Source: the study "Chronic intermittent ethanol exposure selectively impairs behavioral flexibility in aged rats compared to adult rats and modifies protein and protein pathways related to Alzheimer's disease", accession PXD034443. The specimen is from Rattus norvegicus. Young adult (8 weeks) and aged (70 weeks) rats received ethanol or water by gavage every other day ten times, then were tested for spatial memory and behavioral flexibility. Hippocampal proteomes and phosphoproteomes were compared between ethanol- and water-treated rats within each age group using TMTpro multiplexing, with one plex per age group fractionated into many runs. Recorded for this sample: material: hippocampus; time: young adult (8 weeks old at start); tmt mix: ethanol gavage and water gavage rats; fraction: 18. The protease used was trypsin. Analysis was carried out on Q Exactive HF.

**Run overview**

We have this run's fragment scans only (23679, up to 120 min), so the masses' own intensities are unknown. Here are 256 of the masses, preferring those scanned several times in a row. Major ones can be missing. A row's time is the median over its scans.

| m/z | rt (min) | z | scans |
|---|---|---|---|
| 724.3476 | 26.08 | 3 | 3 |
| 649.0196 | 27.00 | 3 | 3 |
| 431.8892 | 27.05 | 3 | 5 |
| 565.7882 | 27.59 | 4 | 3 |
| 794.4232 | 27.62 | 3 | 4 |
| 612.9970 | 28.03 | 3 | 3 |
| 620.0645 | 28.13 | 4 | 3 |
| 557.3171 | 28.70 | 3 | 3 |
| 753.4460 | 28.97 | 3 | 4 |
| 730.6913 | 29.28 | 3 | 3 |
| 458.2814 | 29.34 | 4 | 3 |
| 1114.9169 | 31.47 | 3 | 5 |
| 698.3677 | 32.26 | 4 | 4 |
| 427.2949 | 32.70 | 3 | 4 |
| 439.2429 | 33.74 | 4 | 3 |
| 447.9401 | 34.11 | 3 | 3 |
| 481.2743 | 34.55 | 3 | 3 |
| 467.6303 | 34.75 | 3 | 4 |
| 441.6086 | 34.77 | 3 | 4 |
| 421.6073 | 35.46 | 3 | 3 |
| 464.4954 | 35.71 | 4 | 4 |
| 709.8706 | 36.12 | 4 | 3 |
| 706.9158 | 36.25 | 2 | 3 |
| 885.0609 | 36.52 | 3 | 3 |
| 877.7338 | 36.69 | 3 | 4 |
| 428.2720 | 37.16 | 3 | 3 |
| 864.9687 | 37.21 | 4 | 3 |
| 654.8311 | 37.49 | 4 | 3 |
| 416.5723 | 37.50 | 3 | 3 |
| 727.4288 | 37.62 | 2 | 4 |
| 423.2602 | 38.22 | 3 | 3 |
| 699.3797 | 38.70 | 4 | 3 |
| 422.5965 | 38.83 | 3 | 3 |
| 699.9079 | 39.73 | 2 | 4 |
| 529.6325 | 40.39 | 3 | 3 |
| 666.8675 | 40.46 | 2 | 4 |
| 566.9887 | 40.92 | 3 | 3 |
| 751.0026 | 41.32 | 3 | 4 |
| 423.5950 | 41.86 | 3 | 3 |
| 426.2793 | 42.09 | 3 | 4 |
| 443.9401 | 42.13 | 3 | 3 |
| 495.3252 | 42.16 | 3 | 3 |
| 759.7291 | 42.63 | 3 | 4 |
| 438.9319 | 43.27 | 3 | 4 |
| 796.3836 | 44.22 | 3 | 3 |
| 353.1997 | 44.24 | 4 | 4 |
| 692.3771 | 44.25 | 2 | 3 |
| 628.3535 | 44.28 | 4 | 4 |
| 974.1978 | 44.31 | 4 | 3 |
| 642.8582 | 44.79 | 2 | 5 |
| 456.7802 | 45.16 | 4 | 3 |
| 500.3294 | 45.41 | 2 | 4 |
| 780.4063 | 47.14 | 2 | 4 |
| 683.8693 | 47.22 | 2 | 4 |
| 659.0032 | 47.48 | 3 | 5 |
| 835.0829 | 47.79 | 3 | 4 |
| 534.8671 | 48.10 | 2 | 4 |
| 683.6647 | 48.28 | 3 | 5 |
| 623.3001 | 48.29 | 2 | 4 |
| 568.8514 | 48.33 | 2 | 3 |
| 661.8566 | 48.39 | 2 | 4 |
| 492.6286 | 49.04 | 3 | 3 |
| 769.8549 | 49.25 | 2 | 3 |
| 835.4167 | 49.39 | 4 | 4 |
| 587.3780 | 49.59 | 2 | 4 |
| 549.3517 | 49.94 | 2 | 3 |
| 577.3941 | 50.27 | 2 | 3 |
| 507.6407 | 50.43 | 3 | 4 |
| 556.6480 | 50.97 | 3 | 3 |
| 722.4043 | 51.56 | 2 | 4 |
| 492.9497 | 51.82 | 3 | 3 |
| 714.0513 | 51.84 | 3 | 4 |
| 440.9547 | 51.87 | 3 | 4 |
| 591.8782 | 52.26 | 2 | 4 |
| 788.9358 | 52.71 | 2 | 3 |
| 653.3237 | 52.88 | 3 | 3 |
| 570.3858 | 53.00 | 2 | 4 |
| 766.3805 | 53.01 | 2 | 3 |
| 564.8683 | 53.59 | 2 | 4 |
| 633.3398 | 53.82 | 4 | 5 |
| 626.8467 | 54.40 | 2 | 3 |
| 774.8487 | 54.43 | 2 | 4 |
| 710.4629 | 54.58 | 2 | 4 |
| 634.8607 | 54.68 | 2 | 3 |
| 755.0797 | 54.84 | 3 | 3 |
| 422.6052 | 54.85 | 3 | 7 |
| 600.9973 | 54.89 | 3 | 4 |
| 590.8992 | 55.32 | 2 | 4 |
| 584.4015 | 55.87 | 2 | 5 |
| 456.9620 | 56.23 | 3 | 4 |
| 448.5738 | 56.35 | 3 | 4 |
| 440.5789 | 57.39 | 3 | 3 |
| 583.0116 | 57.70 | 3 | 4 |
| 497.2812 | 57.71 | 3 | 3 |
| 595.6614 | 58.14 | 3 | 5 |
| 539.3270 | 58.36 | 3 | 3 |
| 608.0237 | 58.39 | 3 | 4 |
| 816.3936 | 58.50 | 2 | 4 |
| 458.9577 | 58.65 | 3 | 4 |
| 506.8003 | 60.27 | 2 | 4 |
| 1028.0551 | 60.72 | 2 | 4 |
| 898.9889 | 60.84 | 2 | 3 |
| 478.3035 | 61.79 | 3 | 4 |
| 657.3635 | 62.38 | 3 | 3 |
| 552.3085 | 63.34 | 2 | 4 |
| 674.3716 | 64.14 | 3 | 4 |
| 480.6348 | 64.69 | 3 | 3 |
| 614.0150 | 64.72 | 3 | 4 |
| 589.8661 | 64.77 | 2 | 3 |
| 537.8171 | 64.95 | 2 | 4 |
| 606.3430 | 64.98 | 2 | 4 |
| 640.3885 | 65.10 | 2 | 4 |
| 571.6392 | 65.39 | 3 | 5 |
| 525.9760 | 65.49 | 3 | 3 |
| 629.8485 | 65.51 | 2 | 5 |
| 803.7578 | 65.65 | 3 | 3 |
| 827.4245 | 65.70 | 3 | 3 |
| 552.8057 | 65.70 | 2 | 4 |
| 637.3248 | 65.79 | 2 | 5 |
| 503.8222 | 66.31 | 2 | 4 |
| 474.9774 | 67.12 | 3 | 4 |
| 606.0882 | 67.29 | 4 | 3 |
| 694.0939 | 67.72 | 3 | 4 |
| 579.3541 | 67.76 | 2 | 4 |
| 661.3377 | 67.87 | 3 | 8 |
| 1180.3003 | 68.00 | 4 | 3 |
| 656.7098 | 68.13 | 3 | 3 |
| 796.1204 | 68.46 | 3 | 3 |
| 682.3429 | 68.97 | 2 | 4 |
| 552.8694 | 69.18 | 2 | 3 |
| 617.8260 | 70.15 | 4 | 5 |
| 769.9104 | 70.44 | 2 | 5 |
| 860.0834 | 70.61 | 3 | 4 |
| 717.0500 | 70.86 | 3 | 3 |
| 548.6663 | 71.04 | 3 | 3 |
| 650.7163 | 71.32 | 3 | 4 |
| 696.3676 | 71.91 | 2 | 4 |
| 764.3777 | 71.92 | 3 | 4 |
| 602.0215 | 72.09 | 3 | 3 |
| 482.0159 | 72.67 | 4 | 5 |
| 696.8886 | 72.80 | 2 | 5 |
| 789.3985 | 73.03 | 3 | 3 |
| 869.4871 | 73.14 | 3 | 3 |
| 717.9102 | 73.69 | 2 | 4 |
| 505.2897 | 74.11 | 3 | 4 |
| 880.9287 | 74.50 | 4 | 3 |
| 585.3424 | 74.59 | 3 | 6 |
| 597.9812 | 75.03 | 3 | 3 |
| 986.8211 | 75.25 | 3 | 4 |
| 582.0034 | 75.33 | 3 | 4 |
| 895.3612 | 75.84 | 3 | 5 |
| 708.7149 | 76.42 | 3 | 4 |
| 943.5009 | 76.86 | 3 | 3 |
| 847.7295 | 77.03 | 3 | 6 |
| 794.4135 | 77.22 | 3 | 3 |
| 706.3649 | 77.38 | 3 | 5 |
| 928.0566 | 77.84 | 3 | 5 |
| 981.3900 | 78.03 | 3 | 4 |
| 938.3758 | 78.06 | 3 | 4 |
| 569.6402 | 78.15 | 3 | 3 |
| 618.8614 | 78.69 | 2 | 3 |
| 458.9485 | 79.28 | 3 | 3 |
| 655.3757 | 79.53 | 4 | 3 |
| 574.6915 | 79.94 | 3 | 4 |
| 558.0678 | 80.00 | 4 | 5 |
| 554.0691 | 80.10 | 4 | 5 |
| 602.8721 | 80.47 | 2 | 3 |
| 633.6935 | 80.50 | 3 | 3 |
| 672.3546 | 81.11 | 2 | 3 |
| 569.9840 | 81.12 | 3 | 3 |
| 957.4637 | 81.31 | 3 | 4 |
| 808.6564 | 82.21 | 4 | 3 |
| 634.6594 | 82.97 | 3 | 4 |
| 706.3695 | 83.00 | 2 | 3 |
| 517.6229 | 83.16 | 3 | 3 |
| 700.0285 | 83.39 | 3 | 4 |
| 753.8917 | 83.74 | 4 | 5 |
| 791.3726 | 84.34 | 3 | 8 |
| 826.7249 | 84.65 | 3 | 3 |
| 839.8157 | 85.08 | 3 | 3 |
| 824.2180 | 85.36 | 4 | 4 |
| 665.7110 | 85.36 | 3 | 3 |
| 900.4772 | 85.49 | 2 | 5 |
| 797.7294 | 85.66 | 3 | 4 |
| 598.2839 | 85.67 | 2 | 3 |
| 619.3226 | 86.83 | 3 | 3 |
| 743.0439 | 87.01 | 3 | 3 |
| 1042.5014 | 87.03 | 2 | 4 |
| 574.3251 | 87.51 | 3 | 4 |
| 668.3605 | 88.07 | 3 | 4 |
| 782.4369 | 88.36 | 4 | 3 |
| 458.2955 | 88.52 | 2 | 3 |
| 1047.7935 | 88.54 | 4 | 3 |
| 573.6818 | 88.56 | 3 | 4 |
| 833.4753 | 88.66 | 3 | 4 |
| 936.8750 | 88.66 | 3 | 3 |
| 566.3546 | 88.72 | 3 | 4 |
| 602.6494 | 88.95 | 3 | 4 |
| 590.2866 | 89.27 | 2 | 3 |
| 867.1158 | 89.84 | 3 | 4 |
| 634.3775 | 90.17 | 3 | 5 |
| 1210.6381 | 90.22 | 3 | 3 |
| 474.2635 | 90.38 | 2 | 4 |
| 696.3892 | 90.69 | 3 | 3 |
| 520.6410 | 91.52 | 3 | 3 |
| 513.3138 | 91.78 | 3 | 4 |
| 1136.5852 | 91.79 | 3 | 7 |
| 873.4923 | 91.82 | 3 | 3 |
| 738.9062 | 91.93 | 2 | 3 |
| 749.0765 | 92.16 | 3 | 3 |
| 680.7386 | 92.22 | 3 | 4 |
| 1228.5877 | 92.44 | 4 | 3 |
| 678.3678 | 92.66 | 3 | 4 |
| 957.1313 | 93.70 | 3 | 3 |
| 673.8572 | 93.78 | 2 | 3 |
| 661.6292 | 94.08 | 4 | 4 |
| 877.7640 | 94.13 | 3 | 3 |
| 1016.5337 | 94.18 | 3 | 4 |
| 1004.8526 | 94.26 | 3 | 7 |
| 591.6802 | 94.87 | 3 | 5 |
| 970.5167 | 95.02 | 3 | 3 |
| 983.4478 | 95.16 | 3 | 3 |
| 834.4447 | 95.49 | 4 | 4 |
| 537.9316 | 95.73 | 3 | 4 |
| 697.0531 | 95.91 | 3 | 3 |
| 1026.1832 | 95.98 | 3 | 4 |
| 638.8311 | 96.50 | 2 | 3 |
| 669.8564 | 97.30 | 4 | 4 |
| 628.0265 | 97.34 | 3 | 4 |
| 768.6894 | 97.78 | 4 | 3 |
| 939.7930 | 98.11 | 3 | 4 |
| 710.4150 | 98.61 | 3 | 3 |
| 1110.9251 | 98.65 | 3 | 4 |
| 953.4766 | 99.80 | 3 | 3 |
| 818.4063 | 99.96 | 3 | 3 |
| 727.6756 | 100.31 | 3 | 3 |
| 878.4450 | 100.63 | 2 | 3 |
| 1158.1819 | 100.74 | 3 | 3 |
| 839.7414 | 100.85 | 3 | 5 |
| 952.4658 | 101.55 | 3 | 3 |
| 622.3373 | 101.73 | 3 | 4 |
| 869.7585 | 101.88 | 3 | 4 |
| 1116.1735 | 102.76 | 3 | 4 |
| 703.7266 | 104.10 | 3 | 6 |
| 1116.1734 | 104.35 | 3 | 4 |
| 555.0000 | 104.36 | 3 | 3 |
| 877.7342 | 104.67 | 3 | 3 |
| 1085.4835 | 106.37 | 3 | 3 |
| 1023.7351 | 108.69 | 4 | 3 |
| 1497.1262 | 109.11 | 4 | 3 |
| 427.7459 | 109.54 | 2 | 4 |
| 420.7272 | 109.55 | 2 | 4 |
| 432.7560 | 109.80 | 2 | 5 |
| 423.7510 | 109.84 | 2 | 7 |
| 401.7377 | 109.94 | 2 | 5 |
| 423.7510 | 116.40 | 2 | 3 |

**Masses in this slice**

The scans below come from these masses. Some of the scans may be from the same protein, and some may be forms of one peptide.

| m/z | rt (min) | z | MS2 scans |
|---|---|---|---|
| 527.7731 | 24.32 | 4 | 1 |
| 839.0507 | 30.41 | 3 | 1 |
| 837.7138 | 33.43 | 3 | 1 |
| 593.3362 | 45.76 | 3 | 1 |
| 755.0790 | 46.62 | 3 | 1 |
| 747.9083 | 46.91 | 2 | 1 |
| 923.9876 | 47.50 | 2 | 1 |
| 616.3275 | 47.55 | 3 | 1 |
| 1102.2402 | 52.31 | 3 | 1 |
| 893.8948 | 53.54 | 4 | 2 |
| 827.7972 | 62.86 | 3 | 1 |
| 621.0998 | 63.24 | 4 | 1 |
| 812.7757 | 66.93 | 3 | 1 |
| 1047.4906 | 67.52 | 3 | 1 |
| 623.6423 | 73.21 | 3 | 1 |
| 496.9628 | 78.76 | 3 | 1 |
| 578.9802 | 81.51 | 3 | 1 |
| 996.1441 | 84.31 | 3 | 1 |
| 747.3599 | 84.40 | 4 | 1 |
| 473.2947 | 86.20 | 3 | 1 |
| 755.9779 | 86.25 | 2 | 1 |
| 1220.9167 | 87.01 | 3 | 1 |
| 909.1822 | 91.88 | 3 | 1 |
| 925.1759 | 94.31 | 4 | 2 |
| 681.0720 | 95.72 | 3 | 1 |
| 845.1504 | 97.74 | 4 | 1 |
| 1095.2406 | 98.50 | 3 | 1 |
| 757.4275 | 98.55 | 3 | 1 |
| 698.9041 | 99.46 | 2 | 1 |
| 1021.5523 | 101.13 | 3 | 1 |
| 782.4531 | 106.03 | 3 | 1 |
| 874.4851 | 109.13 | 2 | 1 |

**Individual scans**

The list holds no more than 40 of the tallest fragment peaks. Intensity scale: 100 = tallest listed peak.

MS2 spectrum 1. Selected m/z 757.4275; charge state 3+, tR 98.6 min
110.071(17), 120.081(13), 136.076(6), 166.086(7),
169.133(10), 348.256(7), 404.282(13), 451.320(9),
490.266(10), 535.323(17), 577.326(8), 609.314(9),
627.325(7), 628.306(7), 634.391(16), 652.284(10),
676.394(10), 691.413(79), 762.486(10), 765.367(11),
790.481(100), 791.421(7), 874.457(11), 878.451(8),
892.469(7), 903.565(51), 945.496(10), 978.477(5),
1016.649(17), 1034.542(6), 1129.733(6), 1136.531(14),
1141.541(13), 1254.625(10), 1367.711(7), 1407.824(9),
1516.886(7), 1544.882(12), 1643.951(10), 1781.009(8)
Hits:
  (tmtpro)-VMVGVIILYDHVHPVGAF - 99%
From: Similar to 0910001A06Rik protein (Predicted), isoform CRA_b (Cyrib, A6HRP7)
Explained peaks:
y1	166.086
y5	490.266
y6	627.325
y9	978.477
y10	1141.541
y11	1254.625
y12	1367.711
b1	404.282
b2	535.323
b3	634.391
b4	691.413
b5	790.481
b6	903.565
b7	1016.649
b8	1129.733
b10	1407.824
b11	1544.882
b12	1643.951
b13	1781.009
a5	762.486
a11	1516.886
H immonium	110.071
F immonium	120.081
Y immonium	136.076

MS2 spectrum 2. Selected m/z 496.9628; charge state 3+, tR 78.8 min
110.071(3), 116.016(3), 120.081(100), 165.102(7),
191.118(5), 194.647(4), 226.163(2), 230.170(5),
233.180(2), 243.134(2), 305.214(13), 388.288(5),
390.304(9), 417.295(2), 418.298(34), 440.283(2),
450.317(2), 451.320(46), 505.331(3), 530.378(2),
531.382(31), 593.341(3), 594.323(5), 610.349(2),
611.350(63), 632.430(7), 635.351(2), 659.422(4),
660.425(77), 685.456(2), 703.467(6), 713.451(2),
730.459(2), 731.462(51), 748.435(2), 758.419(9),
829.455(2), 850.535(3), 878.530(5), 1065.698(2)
Hits:
  (tmtpro)-ILEAFC(cam)K(tmtpro) - 99%
From: Plexin-D1 (Plxnd1, D4AA77)
Explained peaks:
y1	451.320
y1++	226.163
y2	611.350
y3	758.419
y4	829.455
b1	418.298
b2	531.382
b3	660.425
b4	731.462
b5	878.530
y2-H2O	593.341
y2-NH3	594.323
b4-H2O	713.451
a1	390.304
a3	632.430
a4	703.467
a5	850.535
LE internal	243.134
F immonium	120.081
tag ion	305.214

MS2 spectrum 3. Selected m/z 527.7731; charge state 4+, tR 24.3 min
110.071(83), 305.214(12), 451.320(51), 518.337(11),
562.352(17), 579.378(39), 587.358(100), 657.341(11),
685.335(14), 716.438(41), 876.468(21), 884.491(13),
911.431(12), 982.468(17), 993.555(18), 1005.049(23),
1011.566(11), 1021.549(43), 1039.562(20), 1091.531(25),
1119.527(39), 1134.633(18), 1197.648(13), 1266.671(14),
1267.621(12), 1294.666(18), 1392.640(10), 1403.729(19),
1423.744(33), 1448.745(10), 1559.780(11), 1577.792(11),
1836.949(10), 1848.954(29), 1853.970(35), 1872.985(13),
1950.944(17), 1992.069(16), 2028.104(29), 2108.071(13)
Hits:
  (tmtpro)-RGS(ph)PEAHLC(cam)HQK(tmtpro) - 95%
From: Multiple C2 and transmembrane domain-containing protein 1 (Mctp1, D4ABL6)
Explained peaks:
y1	451.320
y2	579.378
y3	716.438
y4	876.468
y7	1197.648
y9	1423.744
b2	518.337
b3	685.335
b5	911.431
b6	982.468
b7	1119.527
b9	1392.640
y2-NH3	562.352
b3-H3PO4	587.358
b6-H3PO4	884.491
b7-H3PO4	1021.549
b8-H3PO4	1134.633
b9-H3PO4	1294.666
b11-H3PO4	1559.780
a3	657.341
a7	1091.531
prec	2108.071
H immonium	110.071
tag ion	305.214

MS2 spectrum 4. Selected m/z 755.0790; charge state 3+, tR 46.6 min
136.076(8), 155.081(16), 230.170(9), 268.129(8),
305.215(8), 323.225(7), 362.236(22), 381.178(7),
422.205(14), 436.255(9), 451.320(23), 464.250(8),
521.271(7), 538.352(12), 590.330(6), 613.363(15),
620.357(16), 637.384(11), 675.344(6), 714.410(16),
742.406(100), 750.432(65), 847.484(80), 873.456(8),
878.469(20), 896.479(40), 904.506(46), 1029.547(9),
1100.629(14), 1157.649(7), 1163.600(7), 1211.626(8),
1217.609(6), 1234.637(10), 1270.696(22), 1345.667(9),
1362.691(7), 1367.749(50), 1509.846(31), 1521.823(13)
Hits:
  (tmtpro)-GPPGEPGPP(ox)GPVGPP(ox)GEK(tmtpro) - 90%
From: Complement C1q like 3 (C1ql3, A0ABK0LS50)
Explained peaks:
y1	451.320
y3	637.384
y4	750.432
y5	847.484
y6	904.506
y8	1100.629
y9	1157.649
y10	1270.696
y11	1367.749
y13	1521.823
b1	362.236
b4	613.363
b5	742.406
b7	896.479
b10	1163.600
y3-NH3	620.357
b7-H2O	878.469
a5	714.410
PG internal	155.081
GPP(ox) internal	268.129
PPGE internal	381.178
PGPP(ox)G internal	422.205
PP(ox)GPV internal	464.250
PP(ox)GPVG internal	521.271
tag ion	305.215

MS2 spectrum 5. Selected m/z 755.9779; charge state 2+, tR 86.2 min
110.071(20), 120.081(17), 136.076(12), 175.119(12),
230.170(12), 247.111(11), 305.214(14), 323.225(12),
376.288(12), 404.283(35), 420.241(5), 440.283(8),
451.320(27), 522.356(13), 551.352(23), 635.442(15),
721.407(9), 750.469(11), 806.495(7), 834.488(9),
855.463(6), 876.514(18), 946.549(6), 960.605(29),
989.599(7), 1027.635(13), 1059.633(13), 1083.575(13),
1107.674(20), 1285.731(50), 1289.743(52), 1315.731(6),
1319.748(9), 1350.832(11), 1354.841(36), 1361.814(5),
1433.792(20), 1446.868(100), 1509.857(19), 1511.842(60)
Hits:
  (tmtpro)-VFPIDLAK(tmtpro) - 99%
From: Mitochondrial glutamate carrier 1 (Slc25a22, A0A0G2K5L2) (or a close relative)
Explained peaks:
y1	451.320
y2	522.356
y3	635.442
y4	750.469
y6	960.605
y7	1107.674
b1	404.283
b2	551.352
b5	876.514
b6	989.599
a1	376.288
F immonium	120.081
tag ion	305.214

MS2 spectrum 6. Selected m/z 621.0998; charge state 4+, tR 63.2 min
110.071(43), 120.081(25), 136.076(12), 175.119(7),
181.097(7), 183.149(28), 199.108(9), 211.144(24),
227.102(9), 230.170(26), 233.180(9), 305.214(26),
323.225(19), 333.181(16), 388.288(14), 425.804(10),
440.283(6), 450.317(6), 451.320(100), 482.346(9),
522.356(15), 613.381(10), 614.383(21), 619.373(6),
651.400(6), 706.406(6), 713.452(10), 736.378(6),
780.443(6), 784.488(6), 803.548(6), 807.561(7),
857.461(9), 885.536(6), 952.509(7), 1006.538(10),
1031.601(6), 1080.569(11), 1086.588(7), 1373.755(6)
Hits:
  K(tmtpro)GESVM(ox)VLPTLPEEEAK(tmtpro) - 70%
  (tmtpro)-KGESVM(ox)VLPTLPEEEAK(tmtpro) - 25%
The fragments leave the site open.
From: Peroxiredoxin-6 (Prdx6, O35244)
Explained peaks under the best match:
y1	451.320
y2	522.356
y3	651.400
y4	780.443
y6	1006.538
b3	619.373
b4	706.406
b6	952.509
tag ion	305.214

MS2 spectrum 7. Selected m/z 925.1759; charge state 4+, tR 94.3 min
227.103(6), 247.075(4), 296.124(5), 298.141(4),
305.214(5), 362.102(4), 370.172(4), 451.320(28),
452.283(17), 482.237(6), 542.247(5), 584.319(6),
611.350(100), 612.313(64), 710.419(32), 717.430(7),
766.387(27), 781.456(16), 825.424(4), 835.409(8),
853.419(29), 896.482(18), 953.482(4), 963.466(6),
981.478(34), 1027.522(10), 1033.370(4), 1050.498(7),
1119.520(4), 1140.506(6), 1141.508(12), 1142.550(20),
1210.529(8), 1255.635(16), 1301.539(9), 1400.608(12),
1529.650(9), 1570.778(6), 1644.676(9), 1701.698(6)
Hits:
  (tmtpro)-FC(cam)PGSQC(cam)C(cam)VEDGPESIDSIIDMDAVC(cam)K(tmtpro) - 99%
From: Pyroglutamyl-peptidase 1 (Pgpep1, Q76IC5)
Explained peaks:
y1	451.320
y2	611.350
y3	710.419
y4	781.456
y5	896.482
y6	1027.522
y7	1142.550
y8	1255.635
y11	1570.778
b1	452.283
b2	612.313
b4	766.387
b5	853.419
b6	981.478
b7	1141.508
b8	1301.539
b9	1400.608
b10	1529.650
b11	1644.676
b12	1701.698
b5-H2O	835.409
b6-H2O	963.466
a2	584.319
a5	825.424
a6	953.482
PE internal	227.103
DM internal	247.075
DMD internal	362.102
PGSQ internal	370.172
PESID internal	542.247
tag ion	305.214

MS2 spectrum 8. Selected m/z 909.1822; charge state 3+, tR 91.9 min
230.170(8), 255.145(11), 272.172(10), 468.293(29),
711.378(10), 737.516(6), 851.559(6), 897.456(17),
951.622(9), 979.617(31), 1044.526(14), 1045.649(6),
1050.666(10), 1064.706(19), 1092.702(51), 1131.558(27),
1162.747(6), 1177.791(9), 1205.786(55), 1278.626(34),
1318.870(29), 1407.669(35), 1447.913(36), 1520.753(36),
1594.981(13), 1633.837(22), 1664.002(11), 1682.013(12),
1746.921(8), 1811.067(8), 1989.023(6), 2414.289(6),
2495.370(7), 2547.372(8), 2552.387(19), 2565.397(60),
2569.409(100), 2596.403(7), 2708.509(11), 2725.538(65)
Hits:
  (tmtpro)-K(tmtpro)NQLLLEFSFWNEPVPR - 99%
From: Glioblastoma amplified sequence (Nipsnap2, Q5RK08)
Explained peaks:
y2	272.172
y4	468.293
y6	711.378
y7	897.456
y8	1044.526
y9	1131.558
y10	1278.626
y11	1407.669
y12	1520.753
y13	1633.837
y14	1746.921
y16	1989.023
b1	737.516
b2	851.559
b3	979.617
b4	1092.702
b5	1205.786
b6	1318.870
b7	1447.913
b8	1594.981
b9	1682.013
y2-NH3	255.145
b9-H2O	1664.002
b10-H2O	1811.067
a3	951.622
a4	1064.706
a5	1177.791
prec	2725.538

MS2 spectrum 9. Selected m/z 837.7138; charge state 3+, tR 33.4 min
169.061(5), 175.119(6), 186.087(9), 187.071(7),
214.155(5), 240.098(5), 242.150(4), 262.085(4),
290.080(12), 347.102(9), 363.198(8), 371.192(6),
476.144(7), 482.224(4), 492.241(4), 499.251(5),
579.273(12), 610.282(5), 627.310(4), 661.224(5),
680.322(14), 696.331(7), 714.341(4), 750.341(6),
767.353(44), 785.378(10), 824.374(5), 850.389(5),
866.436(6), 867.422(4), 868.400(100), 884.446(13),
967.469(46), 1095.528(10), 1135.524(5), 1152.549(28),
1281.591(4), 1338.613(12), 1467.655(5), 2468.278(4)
Hits:
  QLEQQSAVC(cam)EGEGQVTSTSESTR - 99%
From: STE20-like serine/threonine-protein kinase (Slk, O08815)
Explained peaks:
y1	175.119
y3	363.198
y4	492.241
y5	579.273
y6	680.322
y7	767.353
y8	868.400
y9	967.469
y10	1095.528
y11	1152.549
y12	1281.591
y13	1338.613
y14	1467.655
b2	242.150
b3	371.192
b4	499.251
b5	627.310
b6	714.341
b7	785.378
b8	884.446
y8-H2O	850.389
y11-NH3	1135.524
b4-NH3	482.224
b5-NH3	610.282
b6-H2O	696.331
b8-H2O	866.436
b8-NH3	867.422
a2	214.155
EG-H2O internal	169.061
GQ internal	186.087
EG internal	187.071
C(cam)E-CO internal	262.085
C(cam)E internal	290.080
C(cam)EG internal	347.102
C(cam)EGE internal	476.144

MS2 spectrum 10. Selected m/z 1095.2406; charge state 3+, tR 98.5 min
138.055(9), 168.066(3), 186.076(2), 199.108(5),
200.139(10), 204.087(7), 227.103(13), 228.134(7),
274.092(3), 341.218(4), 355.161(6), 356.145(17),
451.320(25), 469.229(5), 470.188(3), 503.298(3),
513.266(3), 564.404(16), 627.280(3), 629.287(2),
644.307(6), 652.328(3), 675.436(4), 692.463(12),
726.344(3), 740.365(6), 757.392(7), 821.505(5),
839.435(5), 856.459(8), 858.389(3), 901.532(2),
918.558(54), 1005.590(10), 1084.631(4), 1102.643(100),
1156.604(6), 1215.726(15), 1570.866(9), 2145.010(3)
Hits:
  NILGDMLVTQALDSQNPEELPSPEQLK(tmtpro) - 99%
From: Phosphoinositide phospholipase C (Plcd3, A0ABK0LMR7)
Explained peaks:
y1	451.320
y2	564.404
y3	692.463
y4	821.505
y5	918.558
y6	1005.590
y6++	503.298
y7	1102.643
y8	1215.726
y11	1570.866
b2	228.134
b3	341.218
b5	513.266
b6	644.307
b7	757.392
b8	856.459
b11	1156.604
y3-NH3	675.436
y5-NH3	901.532
y7-H2O	1084.631
b6-NH3	627.280
b7-NH3	740.365
b8-NH3	839.435
a2	200.139
PE-CO internal	199.108
PE internal	227.103
PEQ internal	355.161
PEE internal	356.145
PEEL internal	469.229
NPEE internal	470.188
PSPEQL internal	652.328

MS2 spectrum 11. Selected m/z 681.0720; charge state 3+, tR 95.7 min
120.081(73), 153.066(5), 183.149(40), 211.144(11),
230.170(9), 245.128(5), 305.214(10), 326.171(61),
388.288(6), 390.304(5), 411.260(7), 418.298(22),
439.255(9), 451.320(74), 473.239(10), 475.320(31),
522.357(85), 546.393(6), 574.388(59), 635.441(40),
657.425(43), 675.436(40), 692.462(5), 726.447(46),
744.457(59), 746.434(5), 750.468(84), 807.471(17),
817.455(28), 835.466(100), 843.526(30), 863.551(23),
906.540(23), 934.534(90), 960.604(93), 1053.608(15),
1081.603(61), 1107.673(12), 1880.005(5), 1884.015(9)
Compared with scan 5, this peptide measures about 530.25 Da heavier. Shared peaks include scan 5's y1, y2, y3, y4, y6 and y7. Moved by the same mass: that scan's b1 to 934.534 (b6 here), b2 to 1081.603 (b7 here).
Hits:
  (tmtpro)-IGVTC(cam)VFPIDLAK(tmtpro) - 99%
From: Mitochondrial glutamate carrier 1 (Slc25a22, A0A0G2K5L2)
Explained peaks:
y1	451.320
y2	522.357
y3	635.441
y4	750.468
y5	863.551
y6	960.604
y7	1107.673
b1	418.298
b2	475.320
b3	574.388
b4	675.436
b5	835.466
b6	934.534
b7	1081.603
b4-H2O	657.425
b5-H2O	817.455
a1	390.304
a3	546.393
a5	807.471
a6	906.540
a7	1053.608
PI-CO internal	183.149
PI internal	211.144
FP internal	245.128
PID internal	326.171
PIDL internal	439.255
FPID internal	473.239
F immonium	120.081
tag ion	305.214

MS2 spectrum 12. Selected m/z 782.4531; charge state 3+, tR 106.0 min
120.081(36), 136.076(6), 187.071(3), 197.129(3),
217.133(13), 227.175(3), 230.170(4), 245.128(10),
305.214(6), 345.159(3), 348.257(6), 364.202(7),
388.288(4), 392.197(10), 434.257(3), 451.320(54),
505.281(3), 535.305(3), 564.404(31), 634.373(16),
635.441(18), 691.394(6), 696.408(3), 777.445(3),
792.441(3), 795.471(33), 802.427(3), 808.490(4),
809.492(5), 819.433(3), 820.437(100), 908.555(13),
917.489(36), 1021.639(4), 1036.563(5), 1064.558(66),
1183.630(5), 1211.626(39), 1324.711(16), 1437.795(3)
Hits:
  (tmtpro)-ETVGEPFFLLLC(cam)AIK(tmtpro) - 99%
From: Plexin-D1 (Plxnd1, D4AA77)
Explained peaks:
y1	451.320
y2	564.404
y3	635.441
y4	795.471
y5	908.555
y6	1021.639
b1	434.257
b2	535.305
b3	634.373
b4	691.394
b5	820.437
b6	917.489
b7	1064.558
b8	1211.626
b9	1324.711
b10	1437.795
b5-H2O	802.427
a5	792.441
a7	1036.563
a8	1183.630
GE internal	187.071
PF-CO internal	217.133
LL internal	227.175
PF internal	245.128
LC(cam)A internal	345.159
PFF internal	392.197
PFFL internal	505.281
F immonium	120.081
tag ion	305.214

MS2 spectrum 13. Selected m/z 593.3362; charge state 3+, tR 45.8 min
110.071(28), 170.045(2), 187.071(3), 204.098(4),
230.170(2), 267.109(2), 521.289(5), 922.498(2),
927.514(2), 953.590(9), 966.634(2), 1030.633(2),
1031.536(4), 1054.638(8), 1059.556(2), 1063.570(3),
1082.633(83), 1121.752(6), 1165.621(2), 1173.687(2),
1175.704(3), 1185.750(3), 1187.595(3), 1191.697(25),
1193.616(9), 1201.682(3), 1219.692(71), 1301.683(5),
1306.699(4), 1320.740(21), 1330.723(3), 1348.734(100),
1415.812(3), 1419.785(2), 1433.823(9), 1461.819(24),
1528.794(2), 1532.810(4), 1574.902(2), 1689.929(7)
Hits:
  (tmtpro)-TDK(tmtpro)EHELLNA - 99%
From: Islet cell autoantigen 1 (Ica1, Q63054)
Explained peaks:
y2	204.098
b2	521.289
b3	953.590
b4	1082.633
b5	1219.692
b6	1348.734
b7	1461.819
b8	1574.902
y2-NH3	187.071
b5-H2O	1201.682
b6-H2O	1330.723
a4	1054.638
a5	1191.697
a6	1320.740
a7	1433.823
EH internal	267.109
H immonium	110.071

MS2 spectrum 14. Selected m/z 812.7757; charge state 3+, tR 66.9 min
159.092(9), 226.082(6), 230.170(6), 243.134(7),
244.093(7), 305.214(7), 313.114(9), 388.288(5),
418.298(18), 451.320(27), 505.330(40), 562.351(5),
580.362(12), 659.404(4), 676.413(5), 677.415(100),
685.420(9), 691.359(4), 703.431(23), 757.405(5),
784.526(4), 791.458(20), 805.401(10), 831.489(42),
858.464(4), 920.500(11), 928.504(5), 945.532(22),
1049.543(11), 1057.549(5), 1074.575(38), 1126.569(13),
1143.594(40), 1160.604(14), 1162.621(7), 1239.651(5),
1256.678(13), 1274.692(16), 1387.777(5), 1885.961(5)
Hits:
  (tmtpro)-LSPTQNESLLEENPEK(tmtpro) - 99%
From: AP-3 complex subunit beta (Ap3b2, A0ABK0LE23)
Explained peaks:
y1	451.320
y2	580.362
y3	677.415
y4	791.458
y5	920.500
y6	1049.543
y7	1162.621
b1	418.298
b2	505.330
b4	703.431
b5	831.489
b6	945.532
b7	1074.575
b9	1274.692
b10	1387.777
y2-H2O	562.351
y3-H2O	659.404
b4-H2O	685.420
b6-NH3	928.504
b7-NH3	1057.549
b8-H2O	1143.594
b9-H2O	1256.678
NE-H2O internal	226.082
LE internal	243.134
NE internal	244.093
tag ion	305.214

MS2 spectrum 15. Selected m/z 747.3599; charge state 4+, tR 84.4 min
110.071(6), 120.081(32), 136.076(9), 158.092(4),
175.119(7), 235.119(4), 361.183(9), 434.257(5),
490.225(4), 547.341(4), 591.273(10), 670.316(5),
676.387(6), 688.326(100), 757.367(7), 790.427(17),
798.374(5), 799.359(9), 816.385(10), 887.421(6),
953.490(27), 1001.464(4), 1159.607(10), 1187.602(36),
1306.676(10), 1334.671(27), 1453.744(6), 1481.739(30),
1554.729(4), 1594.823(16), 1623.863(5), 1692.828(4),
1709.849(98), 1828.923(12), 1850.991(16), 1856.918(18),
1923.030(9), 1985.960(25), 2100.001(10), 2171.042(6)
Hits:
  (tmtpro)-EIENYPHFFLDFENAQPTEGER - 99%
From: a variant or close relative of Similar to 0910001A06Rik protein (Predicted), isoform CRA_b (Cyrib, A6HRP7)
Explained peaks:
y1	175.119
y3	361.183
y4	490.225
y5	591.273
y6	688.326
y7	816.385
y8	887.421
y9	1001.464
b1	434.257
b2	547.341
b3	676.387
b4	790.427
b5	953.490
b7	1187.602
b8	1334.671
b9	1481.739
b10	1594.823
b11	1709.849
b12	1856.918
b13	1985.960
b14	2100.001
b15	2171.042
y1-NH3	158.092
y6-H2O	670.316
y7-H2O	798.374
y7-NH3	799.359
b11-NH3	1692.828
a7	1159.607
a8	1306.676
a9	1453.744
a12	1828.923
PH internal	235.119
PHFFLD internal	757.367
H immonium	110.071
F immonium	120.081
Y immonium	136.076

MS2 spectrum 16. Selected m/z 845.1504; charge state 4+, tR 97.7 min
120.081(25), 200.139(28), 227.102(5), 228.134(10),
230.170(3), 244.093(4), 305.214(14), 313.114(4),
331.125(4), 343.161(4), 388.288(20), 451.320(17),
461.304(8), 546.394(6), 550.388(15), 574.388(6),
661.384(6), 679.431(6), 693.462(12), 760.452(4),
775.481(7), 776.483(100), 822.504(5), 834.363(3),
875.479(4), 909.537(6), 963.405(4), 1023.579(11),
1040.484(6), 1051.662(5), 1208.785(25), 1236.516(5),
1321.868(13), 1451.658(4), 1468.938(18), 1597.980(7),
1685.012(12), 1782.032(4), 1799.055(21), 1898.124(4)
Hits:
  (tmtpro)-QVEVDC(cam)QQC(cam)MLEILDTAGTEQFTAMR - 60%
From: Ras-related protein Rap-1A (Rap1a, P62836), if the peptide is right
Explained peaks:
y9	1040.484
b3	661.384
b4	760.452
b5	875.479
b9	1451.658
F immonium	120.081
tag ion	305.214

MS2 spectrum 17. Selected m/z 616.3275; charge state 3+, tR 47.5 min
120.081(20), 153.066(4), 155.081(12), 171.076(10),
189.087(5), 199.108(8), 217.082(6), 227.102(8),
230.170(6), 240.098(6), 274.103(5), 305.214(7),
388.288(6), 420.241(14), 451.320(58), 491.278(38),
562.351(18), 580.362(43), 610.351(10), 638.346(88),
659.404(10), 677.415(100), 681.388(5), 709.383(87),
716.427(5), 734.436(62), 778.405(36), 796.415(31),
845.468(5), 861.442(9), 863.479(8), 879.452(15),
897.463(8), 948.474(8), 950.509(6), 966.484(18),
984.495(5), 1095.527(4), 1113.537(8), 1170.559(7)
Hits:
  (tmtpro)-DAFASTSEGPEK(tmtpro) - 99%
From: Family with sequence similarity 169, member A (Fam169a, A0A8I6G2A6)
Explained peaks:
y1	451.320
y2	580.362
y3	677.415
y4	734.436
y5	863.479
y6	950.509
b1	420.241
b2	491.278
b3	638.346
b4	709.383
b5	796.415
b6	897.463
b7	984.495
b8	1113.537
b9	1170.559
y2-H2O	562.351
y3-H2O	659.404
y4-H2O	716.427
y5-H2O	845.468
b5-H2O	778.405
b6-H2O	879.452
b7-H2O	966.484
b8-H2O	1095.527
a3	610.351
a4	681.388
GP internal	155.081
ST-H2O internal	171.076
ST internal	189.087
PE-CO internal	199.108
SE internal	217.082
PE internal	227.102
SEG internal	274.103
F immonium	120.081
tag ion	305.214

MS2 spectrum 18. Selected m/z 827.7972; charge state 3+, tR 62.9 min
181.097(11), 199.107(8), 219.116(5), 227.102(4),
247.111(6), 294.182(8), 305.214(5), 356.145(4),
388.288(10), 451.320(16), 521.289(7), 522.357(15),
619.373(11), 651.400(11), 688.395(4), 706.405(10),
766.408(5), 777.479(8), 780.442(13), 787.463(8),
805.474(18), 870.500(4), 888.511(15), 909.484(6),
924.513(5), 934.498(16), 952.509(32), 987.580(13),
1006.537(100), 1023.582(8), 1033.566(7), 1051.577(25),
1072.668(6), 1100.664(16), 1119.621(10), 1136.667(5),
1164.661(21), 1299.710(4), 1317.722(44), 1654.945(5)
Hits:
  K(tmtpro)GESVM(ox)VLPTLPEEEAK(tmtpro) - 85%
  (tmtpro)-KGESVM(ox)VLPTLPEEEAK(tmtpro) - 10%
The fragments leave the site open.
From: Peroxiredoxin-6 (Prdx6, O35244)
Explained peaks under the best match:
y1	451.320
y2	522.357
y3	651.400
y4	780.442
y5	909.484
y6	1006.537
y7	1119.621
y9	1317.722
b3	619.373
b4	706.405
b5	805.474
b6	952.509
b7	1051.577
b8	1164.661
y9-H2O	1299.710
b4-H2O	688.395
b5-H2O	787.463
b6-CH4SO	888.511
b6-H2O	934.498
b7-CH4SO	987.580
b7-H2O	1033.566
b8-CH4SO	1100.664
a5	777.479
a6	924.513
a7	1023.582
a8	1136.667
PT-H2O internal	181.097
PT internal	199.107
VM(ox)-CO internal	219.116
PE internal	227.102
VM(ox) internal	247.111
PEE internal	356.145
tag ion	305.214

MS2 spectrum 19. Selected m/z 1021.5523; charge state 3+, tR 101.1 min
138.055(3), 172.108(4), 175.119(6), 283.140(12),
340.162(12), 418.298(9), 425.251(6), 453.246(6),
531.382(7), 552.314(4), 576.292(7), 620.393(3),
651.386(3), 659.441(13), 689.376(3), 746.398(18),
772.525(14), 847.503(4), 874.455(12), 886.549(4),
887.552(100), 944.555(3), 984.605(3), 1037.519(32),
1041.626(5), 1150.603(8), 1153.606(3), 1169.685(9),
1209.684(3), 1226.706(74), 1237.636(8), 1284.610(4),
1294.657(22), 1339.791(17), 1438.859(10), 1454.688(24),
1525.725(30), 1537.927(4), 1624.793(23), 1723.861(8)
Hits:
  (tmtpro)-ILQLDPGQGLVVAC(cam)GSIYQGLC(cam)QLR - 99%
From: Plexin-D1 (Plxnd1, D4AA77)
Explained peaks:
y1	175.119
y4	576.292
y5	689.376
y6	746.398
y7	874.455
y8	1037.519
y9	1150.603
y10	1237.636
y11	1294.657
y12	1454.688
y13	1525.725
y14	1624.793
y15	1723.861
b1	418.298
b2	531.382
b3	659.441
b4	772.525
b5	887.552
b6	984.605
b7	1041.626
b8	1169.685
b9	1226.706
b10	1339.791
b11	1438.859
b12	1537.927
b9-NH3	1209.684
PGQ internal	283.140
PGQG internal	340.162
PGQGL internal	453.246
PGQGLV internal	552.314

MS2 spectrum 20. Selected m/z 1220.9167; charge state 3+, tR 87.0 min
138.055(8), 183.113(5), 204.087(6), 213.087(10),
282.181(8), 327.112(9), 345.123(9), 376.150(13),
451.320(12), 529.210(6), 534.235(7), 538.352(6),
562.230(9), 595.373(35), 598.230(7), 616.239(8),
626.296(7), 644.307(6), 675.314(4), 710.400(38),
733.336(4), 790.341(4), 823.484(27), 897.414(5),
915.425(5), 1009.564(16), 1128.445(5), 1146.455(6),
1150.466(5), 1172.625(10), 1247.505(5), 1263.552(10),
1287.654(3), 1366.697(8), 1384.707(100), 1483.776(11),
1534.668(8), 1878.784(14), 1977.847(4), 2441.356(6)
Hits:
  VTVPSC(cam)PSSPC(cam)SSVTSSTENLVPDYWIDGSK(tmtpro) - 90%
From: Calcium/calmodulin-dependent protein kinase type IV (Camk4, P13234)
Explained peaks:
y1	451.320
y2	538.352
y3	595.373
y4	710.400
y5	823.484
y6	1009.564
y7	1172.625
y8	1287.654
y9	1384.707
y10	1483.776
b6	644.307
b9	915.425
y9-H2O	1366.697
b2-H2O	183.113
b3-H2O	282.181
b6-H2O	626.296
b9-H2O	897.414
PD internal	213.087
PSC(cam)-H2O internal	327.112
PSC(cam) internal	345.123
PDY internal	376.150
PSC(cam)PS internal	529.210
PDYW internal	562.230
PSC(cam)PSS internal	616.239
PDYWI internal	675.314
PDYWID internal	790.341

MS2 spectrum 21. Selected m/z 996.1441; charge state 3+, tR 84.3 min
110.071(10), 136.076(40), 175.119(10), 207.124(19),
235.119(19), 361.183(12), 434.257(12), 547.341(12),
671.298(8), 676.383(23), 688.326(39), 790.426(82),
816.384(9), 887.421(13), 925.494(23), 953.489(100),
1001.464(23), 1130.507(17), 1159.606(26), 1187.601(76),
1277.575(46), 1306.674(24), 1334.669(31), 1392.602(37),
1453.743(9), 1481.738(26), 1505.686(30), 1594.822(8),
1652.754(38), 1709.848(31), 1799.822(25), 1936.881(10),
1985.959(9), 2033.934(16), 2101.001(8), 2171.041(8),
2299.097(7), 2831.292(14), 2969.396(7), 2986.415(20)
The same neutral mass as scan 15, at another charge and at about the same time. The peaks in common include scan 15's b13, b15, y1, y3, y6, y7, y8 and y9.
Hits:
  (tmtpro)-EIENYPHFFLDFENAQPTEGER - 99%
From: a variant or close relative of Similar to 0910001A06Rik protein (Predicted), isoform CRA_b (Cyrib, A6HRP7)
Explained peaks:
y1	175.119
y3	361.183
y6	688.326
y7	816.384
y8	887.421
y9	1001.464
y10	1130.507
y11	1277.575
y12	1392.602
y13	1505.686
y14	1652.754
y15	1799.822
y16	1936.881
y17	2033.934
b1	434.257
b2	547.341
b3	676.383
b4	790.426
b5	953.489
b7	1187.601
b8	1334.669
b9	1481.738
b10	1594.822
b11	1709.848
b13	1985.959
b15	2171.041
b16	2299.097
y6-NH3	671.298
a5	925.494
a7	1159.606
a8	1306.674
a9	1453.743
prec	2986.415
PH-CO internal	207.124
PH internal	235.119
H immonium	110.071
Y immonium	136.076

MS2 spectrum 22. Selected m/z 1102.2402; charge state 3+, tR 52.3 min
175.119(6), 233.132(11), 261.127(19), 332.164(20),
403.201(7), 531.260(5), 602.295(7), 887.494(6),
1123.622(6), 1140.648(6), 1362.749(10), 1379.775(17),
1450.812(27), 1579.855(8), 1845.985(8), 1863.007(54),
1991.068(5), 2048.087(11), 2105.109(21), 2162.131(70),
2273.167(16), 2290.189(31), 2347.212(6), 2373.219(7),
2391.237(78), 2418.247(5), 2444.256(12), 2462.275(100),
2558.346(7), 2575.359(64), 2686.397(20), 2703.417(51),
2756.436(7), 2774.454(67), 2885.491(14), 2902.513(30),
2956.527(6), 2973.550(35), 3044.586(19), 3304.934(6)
Hits:
  M(ox)LAAQAQLATQGGGQPSVEAPAAPRPTATQLTR - 99%
From: Mitochondrial glutamate carrier 1 (Slc25a22, A0A0G2K5L2)
Explained peaks:
y1	175.119
y8	887.494
y10	1140.648
y13	1379.775
y14	1450.812
y15	1579.855
y18	1863.007
y19	1991.068
y20	2048.087
y21	2105.109
y22	2162.131
y23	2290.189
y24	2391.237
y25	2462.275
y26	2575.359
y27	2703.417
y28	2774.454
y29	2902.513
y30	2973.550
y31	3044.586
b2	261.127
b3	332.164
b4	403.201
b5	531.260
b6	602.295
y10-NH3	1123.622
y13-NH3	1362.749
y18-NH3	1845.985
y23-NH3	2273.167
y24-H2O	2373.219
y25-H2O	2444.256
y26-NH3	2558.346
y27-NH3	2686.397
y28-H2O	2756.436
y29-NH3	2885.491
y30-NH3	2956.527
a2	233.132

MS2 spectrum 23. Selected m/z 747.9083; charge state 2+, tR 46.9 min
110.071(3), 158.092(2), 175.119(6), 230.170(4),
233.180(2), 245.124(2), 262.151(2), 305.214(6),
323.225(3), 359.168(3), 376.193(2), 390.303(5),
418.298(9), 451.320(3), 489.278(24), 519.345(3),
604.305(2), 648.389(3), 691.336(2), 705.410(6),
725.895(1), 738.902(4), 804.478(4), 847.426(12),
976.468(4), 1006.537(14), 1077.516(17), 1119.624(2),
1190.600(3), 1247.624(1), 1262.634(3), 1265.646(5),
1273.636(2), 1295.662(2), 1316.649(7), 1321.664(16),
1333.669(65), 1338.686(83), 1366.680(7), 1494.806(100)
Hits:
  (tmtpro)-ITEGVSDINSR - 99%
From: UEV and lactate/malate dehyrogenase domains (Uevld, A0A8I6ALM7)
Explained peaks:
y1	175.119
y2	262.151
y3	376.193
y4	489.278
y5	604.305
y6	691.336
y8	847.426
y9	976.468
y10	1077.516
b1	418.298
b2	519.345
b3	648.389
b4	705.410
b5	804.478
b7	1006.537
b8	1119.624
y1-NH3	158.092
y2-NH3	245.124
y3-NH3	359.168
a1	390.303
prec-H2O++	738.902
prec	1494.806
tag ion	305.214

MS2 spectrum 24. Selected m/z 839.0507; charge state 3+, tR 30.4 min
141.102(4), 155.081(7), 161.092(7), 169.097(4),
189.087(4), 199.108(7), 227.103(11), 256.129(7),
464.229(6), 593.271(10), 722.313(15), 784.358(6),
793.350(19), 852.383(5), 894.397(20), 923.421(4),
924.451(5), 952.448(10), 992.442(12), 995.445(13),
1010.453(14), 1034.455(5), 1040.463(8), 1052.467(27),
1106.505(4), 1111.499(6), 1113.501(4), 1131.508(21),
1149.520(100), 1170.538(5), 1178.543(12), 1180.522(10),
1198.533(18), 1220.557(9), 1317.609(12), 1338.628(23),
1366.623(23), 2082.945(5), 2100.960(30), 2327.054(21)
Hits:
  TSPEPQREDASPAPGTTAEEAMSR - 99%
From: Large proline-rich protein BAG6 (Bag6, Q6MG49)
Explained peaks:
y4	464.229
y5	593.271
y6	722.313
y7	793.350
y8	894.397
y9	995.445
y10	1052.467
y11	1149.520
y12	1220.557
y13	1317.609
y20	2100.960
y22	2327.054
b2	189.087
b9	1040.463
b10	1111.499
b11	1198.533
b13	1366.623
y10-H2O	1034.455
y11-H2O	1131.508
y20-H2O	2082.945
y21-H2O++	1106.505
b11-H2O	1180.522
a2	161.092
a11	1170.538
a13	1338.628
PA-CO internal	141.102
PG internal	155.081
PA internal	169.097
PE-CO internal	199.108
PE internal	227.103
ASP internal	256.129

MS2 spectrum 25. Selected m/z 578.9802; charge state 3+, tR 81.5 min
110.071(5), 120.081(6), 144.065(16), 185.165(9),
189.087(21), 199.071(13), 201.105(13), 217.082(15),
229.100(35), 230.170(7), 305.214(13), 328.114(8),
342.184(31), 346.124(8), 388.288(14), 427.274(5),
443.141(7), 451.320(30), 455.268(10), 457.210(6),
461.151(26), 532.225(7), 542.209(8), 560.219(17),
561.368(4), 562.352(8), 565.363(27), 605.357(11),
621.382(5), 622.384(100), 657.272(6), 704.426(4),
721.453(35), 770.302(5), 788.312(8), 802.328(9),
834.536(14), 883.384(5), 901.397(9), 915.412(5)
Hits:
  DTEDVPMILVGNK(tmtpro) - 99%
From: Ras-related protein Rap-1A (Rap1a, P62836)
Explained peaks:
y1	451.320
y2	565.363
y3	622.384
y4	721.453
y5	834.536
b2	217.082
b3	346.124
b4	461.151
b5	560.219
b6	657.272
b7	788.312
b8	901.397
y3-NH3	605.357
y4-NH3	704.426
b2-H2O	199.071
b3-H2O	328.114
b4-H2O	443.141
b5-H2O	542.209
b7-H2O	770.302
b8-H2O	883.384
a2	189.087
a5	532.225
PM-CO internal	201.105
PM internal	229.100
PMI internal	342.184
PMIL internal	455.268
tag ion	305.214

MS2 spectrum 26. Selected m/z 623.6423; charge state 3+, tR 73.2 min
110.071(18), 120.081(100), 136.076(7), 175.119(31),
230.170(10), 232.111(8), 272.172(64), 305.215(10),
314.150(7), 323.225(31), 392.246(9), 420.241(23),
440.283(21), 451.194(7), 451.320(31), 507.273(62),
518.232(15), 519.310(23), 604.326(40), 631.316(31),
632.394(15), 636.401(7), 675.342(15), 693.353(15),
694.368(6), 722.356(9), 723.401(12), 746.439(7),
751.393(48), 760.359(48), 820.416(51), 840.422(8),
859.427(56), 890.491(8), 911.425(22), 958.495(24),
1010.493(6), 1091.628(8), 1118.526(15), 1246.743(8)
Hits:
  (tmtpro)-SDPFC(cam)VVELNNDR - 99%
From: Multiple C2 and transmembrane domain-containing protein 1 (Mctp1, D4ABL6)
Explained peaks:
y1	175.119
y4	518.232
y5	631.316
y6	760.359
y7	859.427
y8	958.495
y9	1118.526
b1	392.246
b2	507.273
b3	604.326
b4	751.393
b5	911.425
b6	1010.493
a4	723.401
F immonium	120.081
tag ion	305.215

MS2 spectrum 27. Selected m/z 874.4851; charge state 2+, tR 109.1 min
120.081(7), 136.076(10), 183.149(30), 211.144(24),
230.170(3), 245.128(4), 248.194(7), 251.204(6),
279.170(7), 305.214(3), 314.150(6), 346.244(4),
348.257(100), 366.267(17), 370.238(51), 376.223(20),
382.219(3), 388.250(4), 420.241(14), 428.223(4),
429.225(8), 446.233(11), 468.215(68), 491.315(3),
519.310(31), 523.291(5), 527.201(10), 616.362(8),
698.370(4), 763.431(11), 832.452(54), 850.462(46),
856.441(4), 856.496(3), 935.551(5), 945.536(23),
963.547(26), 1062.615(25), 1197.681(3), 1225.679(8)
Hits:
  (tmtpro)-DVPFSIVYFPLF - 99%
From: Mitochondrial glutamate carrier 1 (Slc25a22, A0A0G2K5L2)
Explained peaks:
y2	279.170
y3	376.223
y4	523.291
b1	420.241
b2	519.310
b3	616.362
b4	763.431
b5	850.462
b6	963.547
b7	1062.615
b8	1225.679
b5-H2O	832.452
b6-H2O	945.536
a2	491.315
a6	935.551
a8	1197.681
PL-CO internal	183.149
PL internal	211.144
PF internal	245.128
F immonium	120.081
Y immonium	136.076
tag ion	305.214

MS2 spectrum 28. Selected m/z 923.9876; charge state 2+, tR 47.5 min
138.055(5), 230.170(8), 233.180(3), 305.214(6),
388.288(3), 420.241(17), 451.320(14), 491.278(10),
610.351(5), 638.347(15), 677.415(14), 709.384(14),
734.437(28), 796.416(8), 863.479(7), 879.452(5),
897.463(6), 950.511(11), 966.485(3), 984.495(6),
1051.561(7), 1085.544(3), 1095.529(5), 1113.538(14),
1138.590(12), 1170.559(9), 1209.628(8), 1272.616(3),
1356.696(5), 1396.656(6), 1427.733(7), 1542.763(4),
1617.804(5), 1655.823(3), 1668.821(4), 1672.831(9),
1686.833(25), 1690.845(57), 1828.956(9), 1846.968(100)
The same neutral mass as scan 17, at another charge and at about the same time. The peaks in common include that scan's b7, b8, b9, y1, y3, y4, y5 and y6.
Hits:
  (tmtpro)-DAFASTSEGPEK(tmtpro) - 99%
From: Family with sequence similarity 169, member A (Fam169a, A0A8I6G2A6)
Explained peaks:
y1	451.320
y3	677.415
y4	734.437
y5	863.479
y6	950.511
y7	1051.561
y8	1138.590
y9	1209.628
y10	1356.696
y11	1427.733
b1	420.241
b2	491.278
b3	638.347
b4	709.384
b5	796.416
b6	897.463
b7	984.495
b8	1113.538
b9	1170.559
b11	1396.656
b6-H2O	879.452
b7-H2O	966.485
b8-H2O	1095.529
a3	610.351
a8	1085.544
prec	1846.968
tag ion	305.214

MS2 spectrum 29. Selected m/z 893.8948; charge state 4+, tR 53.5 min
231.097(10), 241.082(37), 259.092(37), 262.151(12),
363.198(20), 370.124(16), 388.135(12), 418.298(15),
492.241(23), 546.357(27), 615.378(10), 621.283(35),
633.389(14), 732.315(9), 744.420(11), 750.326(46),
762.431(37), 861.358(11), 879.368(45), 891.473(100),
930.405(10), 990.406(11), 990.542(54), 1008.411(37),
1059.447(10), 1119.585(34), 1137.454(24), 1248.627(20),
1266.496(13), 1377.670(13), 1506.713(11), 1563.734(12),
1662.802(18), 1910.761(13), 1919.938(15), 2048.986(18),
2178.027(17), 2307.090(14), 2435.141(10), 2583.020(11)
Hits:
  LQSEEVEEEEGVK(tmtpro)EEEEEEEEEEETSR - 90%
From: Calcium/calmodulin-dependent protein kinase type IV (Camk4, P13234)
Explained peaks:
y2	262.151
y3	363.198
y4	492.241
y5	621.283
y6	750.326
y7	879.368
y8	1008.411
y9	1137.454
y10	1266.496
b14	1919.938
b15	2048.986
b16	2178.027
y6-H2O	732.315
y7-H2O	861.358
y8-H2O	990.406
EEE-H2O internal	370.124
EEE internal	388.135

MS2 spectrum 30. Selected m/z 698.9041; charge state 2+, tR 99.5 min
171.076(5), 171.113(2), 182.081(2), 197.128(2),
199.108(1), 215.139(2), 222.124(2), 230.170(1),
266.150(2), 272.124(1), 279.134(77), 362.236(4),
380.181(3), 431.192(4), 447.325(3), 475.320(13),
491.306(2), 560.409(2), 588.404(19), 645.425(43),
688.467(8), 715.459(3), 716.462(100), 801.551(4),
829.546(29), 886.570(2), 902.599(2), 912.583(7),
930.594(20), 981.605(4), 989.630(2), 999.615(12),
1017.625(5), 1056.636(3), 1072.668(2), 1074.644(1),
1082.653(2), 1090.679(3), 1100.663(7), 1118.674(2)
Hits:
  (tmtpro)-GLLGALTSTPY - 99%
From: Similar to 0910001A06Rik protein (Predicted), isoform CRA_b (Cyrib, A6HRP7)
Explained peaks:
y1	182.081
y2	279.134
y3	380.181
b1	362.236
b2	475.320
b3	588.404
b4	645.425
b5	716.462
b6	829.546
b7	930.594
b8	1017.625
b9	1118.674
b7-H2O	912.583
b8-H2O	999.615
b9-H2O	1100.663
a2	447.325
a3	560.409
a5	688.467
a6	801.551
a7	902.599
a8	989.630
a9	1090.679
LG internal	171.113
LT-H2O internal	197.128
TP internal	199.108
LT internal	215.139

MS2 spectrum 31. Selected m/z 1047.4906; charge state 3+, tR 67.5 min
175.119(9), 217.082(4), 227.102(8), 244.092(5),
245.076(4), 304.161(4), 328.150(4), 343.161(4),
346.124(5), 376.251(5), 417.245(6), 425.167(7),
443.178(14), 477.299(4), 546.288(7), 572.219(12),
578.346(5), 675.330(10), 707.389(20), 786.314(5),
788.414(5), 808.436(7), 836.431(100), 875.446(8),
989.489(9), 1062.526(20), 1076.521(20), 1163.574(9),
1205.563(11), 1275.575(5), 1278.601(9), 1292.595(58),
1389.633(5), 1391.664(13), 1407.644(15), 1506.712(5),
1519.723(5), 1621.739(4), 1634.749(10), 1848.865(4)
Hits:
  (tmtpro)-ATTEEPETDEVDQVSESNSIEELER - 99%
From: STE20-like serine/threonine-protein kinase (Slk, O08815)
Explained peaks:
y1	175.119
y2	304.161
y3	417.245
y4	546.288
y5	675.330
y6	788.414
y7	875.446
y8	989.489
y9	1076.521
y10	1205.563
y11	1292.595
y12	1391.664
y13	1519.723
y14	1634.749
b1	376.251
b2	477.299
b3	578.346
b4	707.389
b5	836.431
b7	1062.526
b8	1163.574
b9	1278.601
b10	1407.644
b11	1506.712
b12	1621.739
b14	1848.865
y11-NH3	1275.575
b10-H2O	1389.633
a5	808.436
TD internal	217.082
EP internal	227.102
DQ internal	244.092
DE internal	245.076
PET internal	328.150
VDQ internal	343.161
ETD internal	346.124
PETD internal	443.178
PETDE internal	572.219

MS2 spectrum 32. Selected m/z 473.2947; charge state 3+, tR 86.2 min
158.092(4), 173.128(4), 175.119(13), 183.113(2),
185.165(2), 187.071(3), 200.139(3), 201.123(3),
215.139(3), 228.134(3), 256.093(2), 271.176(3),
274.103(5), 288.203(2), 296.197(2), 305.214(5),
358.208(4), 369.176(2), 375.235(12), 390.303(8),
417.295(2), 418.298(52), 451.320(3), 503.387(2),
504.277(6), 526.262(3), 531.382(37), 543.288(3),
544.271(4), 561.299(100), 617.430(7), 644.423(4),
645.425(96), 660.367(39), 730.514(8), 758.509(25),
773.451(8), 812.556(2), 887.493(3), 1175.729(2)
Hits:
  (tmtpro)-LINLVGESLR - 99%
From: Large proline-rich protein BAG6 (Bag6, Q6MG49)
Explained peaks:
y1	175.119
y2	288.203
y3	375.235
y4	504.277
y5	561.299
y6	660.367
y7	773.451
y8	887.493
b1	418.298
b2	531.382
b3	645.425
b4	758.509
y1-NH3	158.092
y2-NH3	271.176
y3-NH3	358.208
y5-H2O	543.288
y5-NH3	544.271
a1	390.303
a2	503.387
a3	617.430
a4	730.514
SL-CO internal	173.128
SL-H2O internal	183.113
GE internal	187.071
IN-CO internal	200.139
SL internal	201.123
IN internal	228.134
GES-H2O internal	256.093
GES internal	274.103
tag ion	305.214

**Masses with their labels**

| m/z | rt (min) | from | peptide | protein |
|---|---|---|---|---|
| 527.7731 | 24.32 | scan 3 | (tmtpro)-RGS(ph)PEAHLC(cam)HQK(tmtpro) | Mctp1 |
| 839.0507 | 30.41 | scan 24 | TSPEPQREDASPAPGTTAEEAMSR | Bag6 |
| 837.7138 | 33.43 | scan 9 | QLEQQSAVC(cam)EGEGQVTSTSESTR | Slk |
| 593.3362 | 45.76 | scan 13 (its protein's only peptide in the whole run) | (tmtpro)-TDK(tmtpro)EHELLNA | Ica1 (rests on one peptide) |
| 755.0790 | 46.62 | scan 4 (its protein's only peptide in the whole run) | (tmtpro)-GPPGEPGPP(ox)GPVGPP(ox)GEK(tmtpro) | C1ql3 (rests on one peptide) |
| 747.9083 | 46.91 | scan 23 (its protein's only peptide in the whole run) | (tmtpro)-ITEGVSDINSR | Uevld (rests on one peptide) |
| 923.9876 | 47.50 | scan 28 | (tmtpro)-DAFASTSEGPEK(tmtpro) | Fam169a |
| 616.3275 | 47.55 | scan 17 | (tmtpro)-DAFASTSEGPEK(tmtpro) | Fam169a |
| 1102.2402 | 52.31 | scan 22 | M(ox)LAAQAQLATQGGGQPSVEAPAAPRPTATQLTR | Slc25a22 |
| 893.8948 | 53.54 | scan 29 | LQSEEVEEEEGVK(tmtpro)EEEEEEEEEEETSR | Camk4 |
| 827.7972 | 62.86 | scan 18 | K(tmtpro)GESVM(ox)VLPTLPEEEAK(tmtpro) (site uncertain) | Prdx6 |
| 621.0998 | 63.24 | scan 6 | K(tmtpro)GESVM(ox)VLPTLPEEEAK(tmtpro) (site uncertain) | Prdx6 |
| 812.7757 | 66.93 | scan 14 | (tmtpro)-LSPTQNESLLEENPEK(tmtpro) | Ap3b2 |
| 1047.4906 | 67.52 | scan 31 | (tmtpro)-ATTEEPETDEVDQVSESNSIEELER | Slk |
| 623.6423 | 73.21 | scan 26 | (tmtpro)-SDPFC(cam)VVELNNDR | Mctp1 |
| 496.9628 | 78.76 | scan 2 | (tmtpro)-ILEAFC(cam)K(tmtpro) | Plxnd1 |
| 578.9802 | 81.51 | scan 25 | DTEDVPMILVGNK(tmtpro) | Rap1a |
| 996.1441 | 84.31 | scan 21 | (tmtpro)-EIENYPHFFLDFENAQPTEGER | a variant or close relative of Cyrib |
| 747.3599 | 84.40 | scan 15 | (tmtpro)-EIENYPHFFLDFENAQPTEGER | a variant or close relative of Cyrib |
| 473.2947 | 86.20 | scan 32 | (tmtpro)-LINLVGESLR | Bag6 |
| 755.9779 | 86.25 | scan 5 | (tmtpro)-VFPIDLAK(tmtpro) | Slc25a22 (or a close relative) |
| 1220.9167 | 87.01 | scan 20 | VTVPSC(cam)PSSPC(cam)SSVTSSTENLVPDYWIDGSK(tmtpro) | Camk4 |
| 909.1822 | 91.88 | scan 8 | (tmtpro)-K(tmtpro)NQLLLEFSFWNEPVPR | Nipsnap2 |
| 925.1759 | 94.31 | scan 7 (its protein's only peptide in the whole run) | (tmtpro)-FC(cam)PGSQC(cam)C(cam)VEDGPESIDSIIDMDAVC(cam)K(tmtpro) | Pgpep1 (rests on one peptide) |
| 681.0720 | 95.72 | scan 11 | (tmtpro)-IGVTC(cam)VFPIDLAK(tmtpro) | Slc25a22 |
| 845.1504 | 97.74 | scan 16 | (tmtpro)-QVEVDC(cam)QQC(cam)MLEILDTAGTEQFTAMR (uncertain) | Rap1a, if the peptide is right |
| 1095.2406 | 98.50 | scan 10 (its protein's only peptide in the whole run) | NILGDMLVTQALDSQNPEELPSPEQLK(tmtpro) | Plcd3 (rests on one peptide) |
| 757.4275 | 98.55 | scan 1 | (tmtpro)-VMVGVIILYDHVHPVGAF | Cyrib |
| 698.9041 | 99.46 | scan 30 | (tmtpro)-GLLGALTSTPY | Cyrib |
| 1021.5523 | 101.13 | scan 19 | (tmtpro)-ILQLDPGQGLVVAC(cam)GSIYQGLC(cam)QLR | Plxnd1 |
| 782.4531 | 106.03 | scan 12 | (tmtpro)-ETVGEPFFLLLC(cam)AIK(tmtpro) | Plxnd1 |
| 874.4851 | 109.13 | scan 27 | (tmtpro)-DVPFSIVYFPLF | Slc25a22 |

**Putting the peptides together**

- Scans 1, 15, 21 and 30: 3 peptides of Similar to 0910001A06Rik protein (Predicted), isoform CRA_b (Cyrib, A6HRP7) or of its close relatives.
- Scans 2, 12 and 19: 3 peptides of Plexin-D1 (Plxnd1, D4AA77). These scans cover residues 200-224, 1579-1593 and 1658-1664 of its 1996 residues.
- Scans 3 and 26: 2 peptides of Multiple C2 and transmembrane domain-containing protein 1 (Mctp1, D4ABL6). These scans cover residues 180-191 and 594-606 of its 946 residues.
- Scans 5, 11, 22 and 27: 4 peptides of Mitochondrial glutamate carrier 1 (Slc25a22, A0A0G2K5L2). These scans cover residues 21-33, 143-175 and 197-208 of its 323 residues. 1 of the peptides could also come from a close relative.
- Scans 9 and 31: 2 peptides of STE20-like serine/threonine-protein kinase (Slk, O08815). These scans cover residues 608-655 of its 1206 residues.
- Scans 20 and 29: 2 peptides of Calcium/calmodulin-dependent protein kinase type IV (Camk4, P13234). These scans cover residues 4-34 and 390-416 of its 474 residues.
- Scans 24 and 32: 2 peptides of Large proline-rich protein BAG6 (Bag6, Q6MG49). These scans cover residues 317-326 and 977-1000 of its 1146 residues.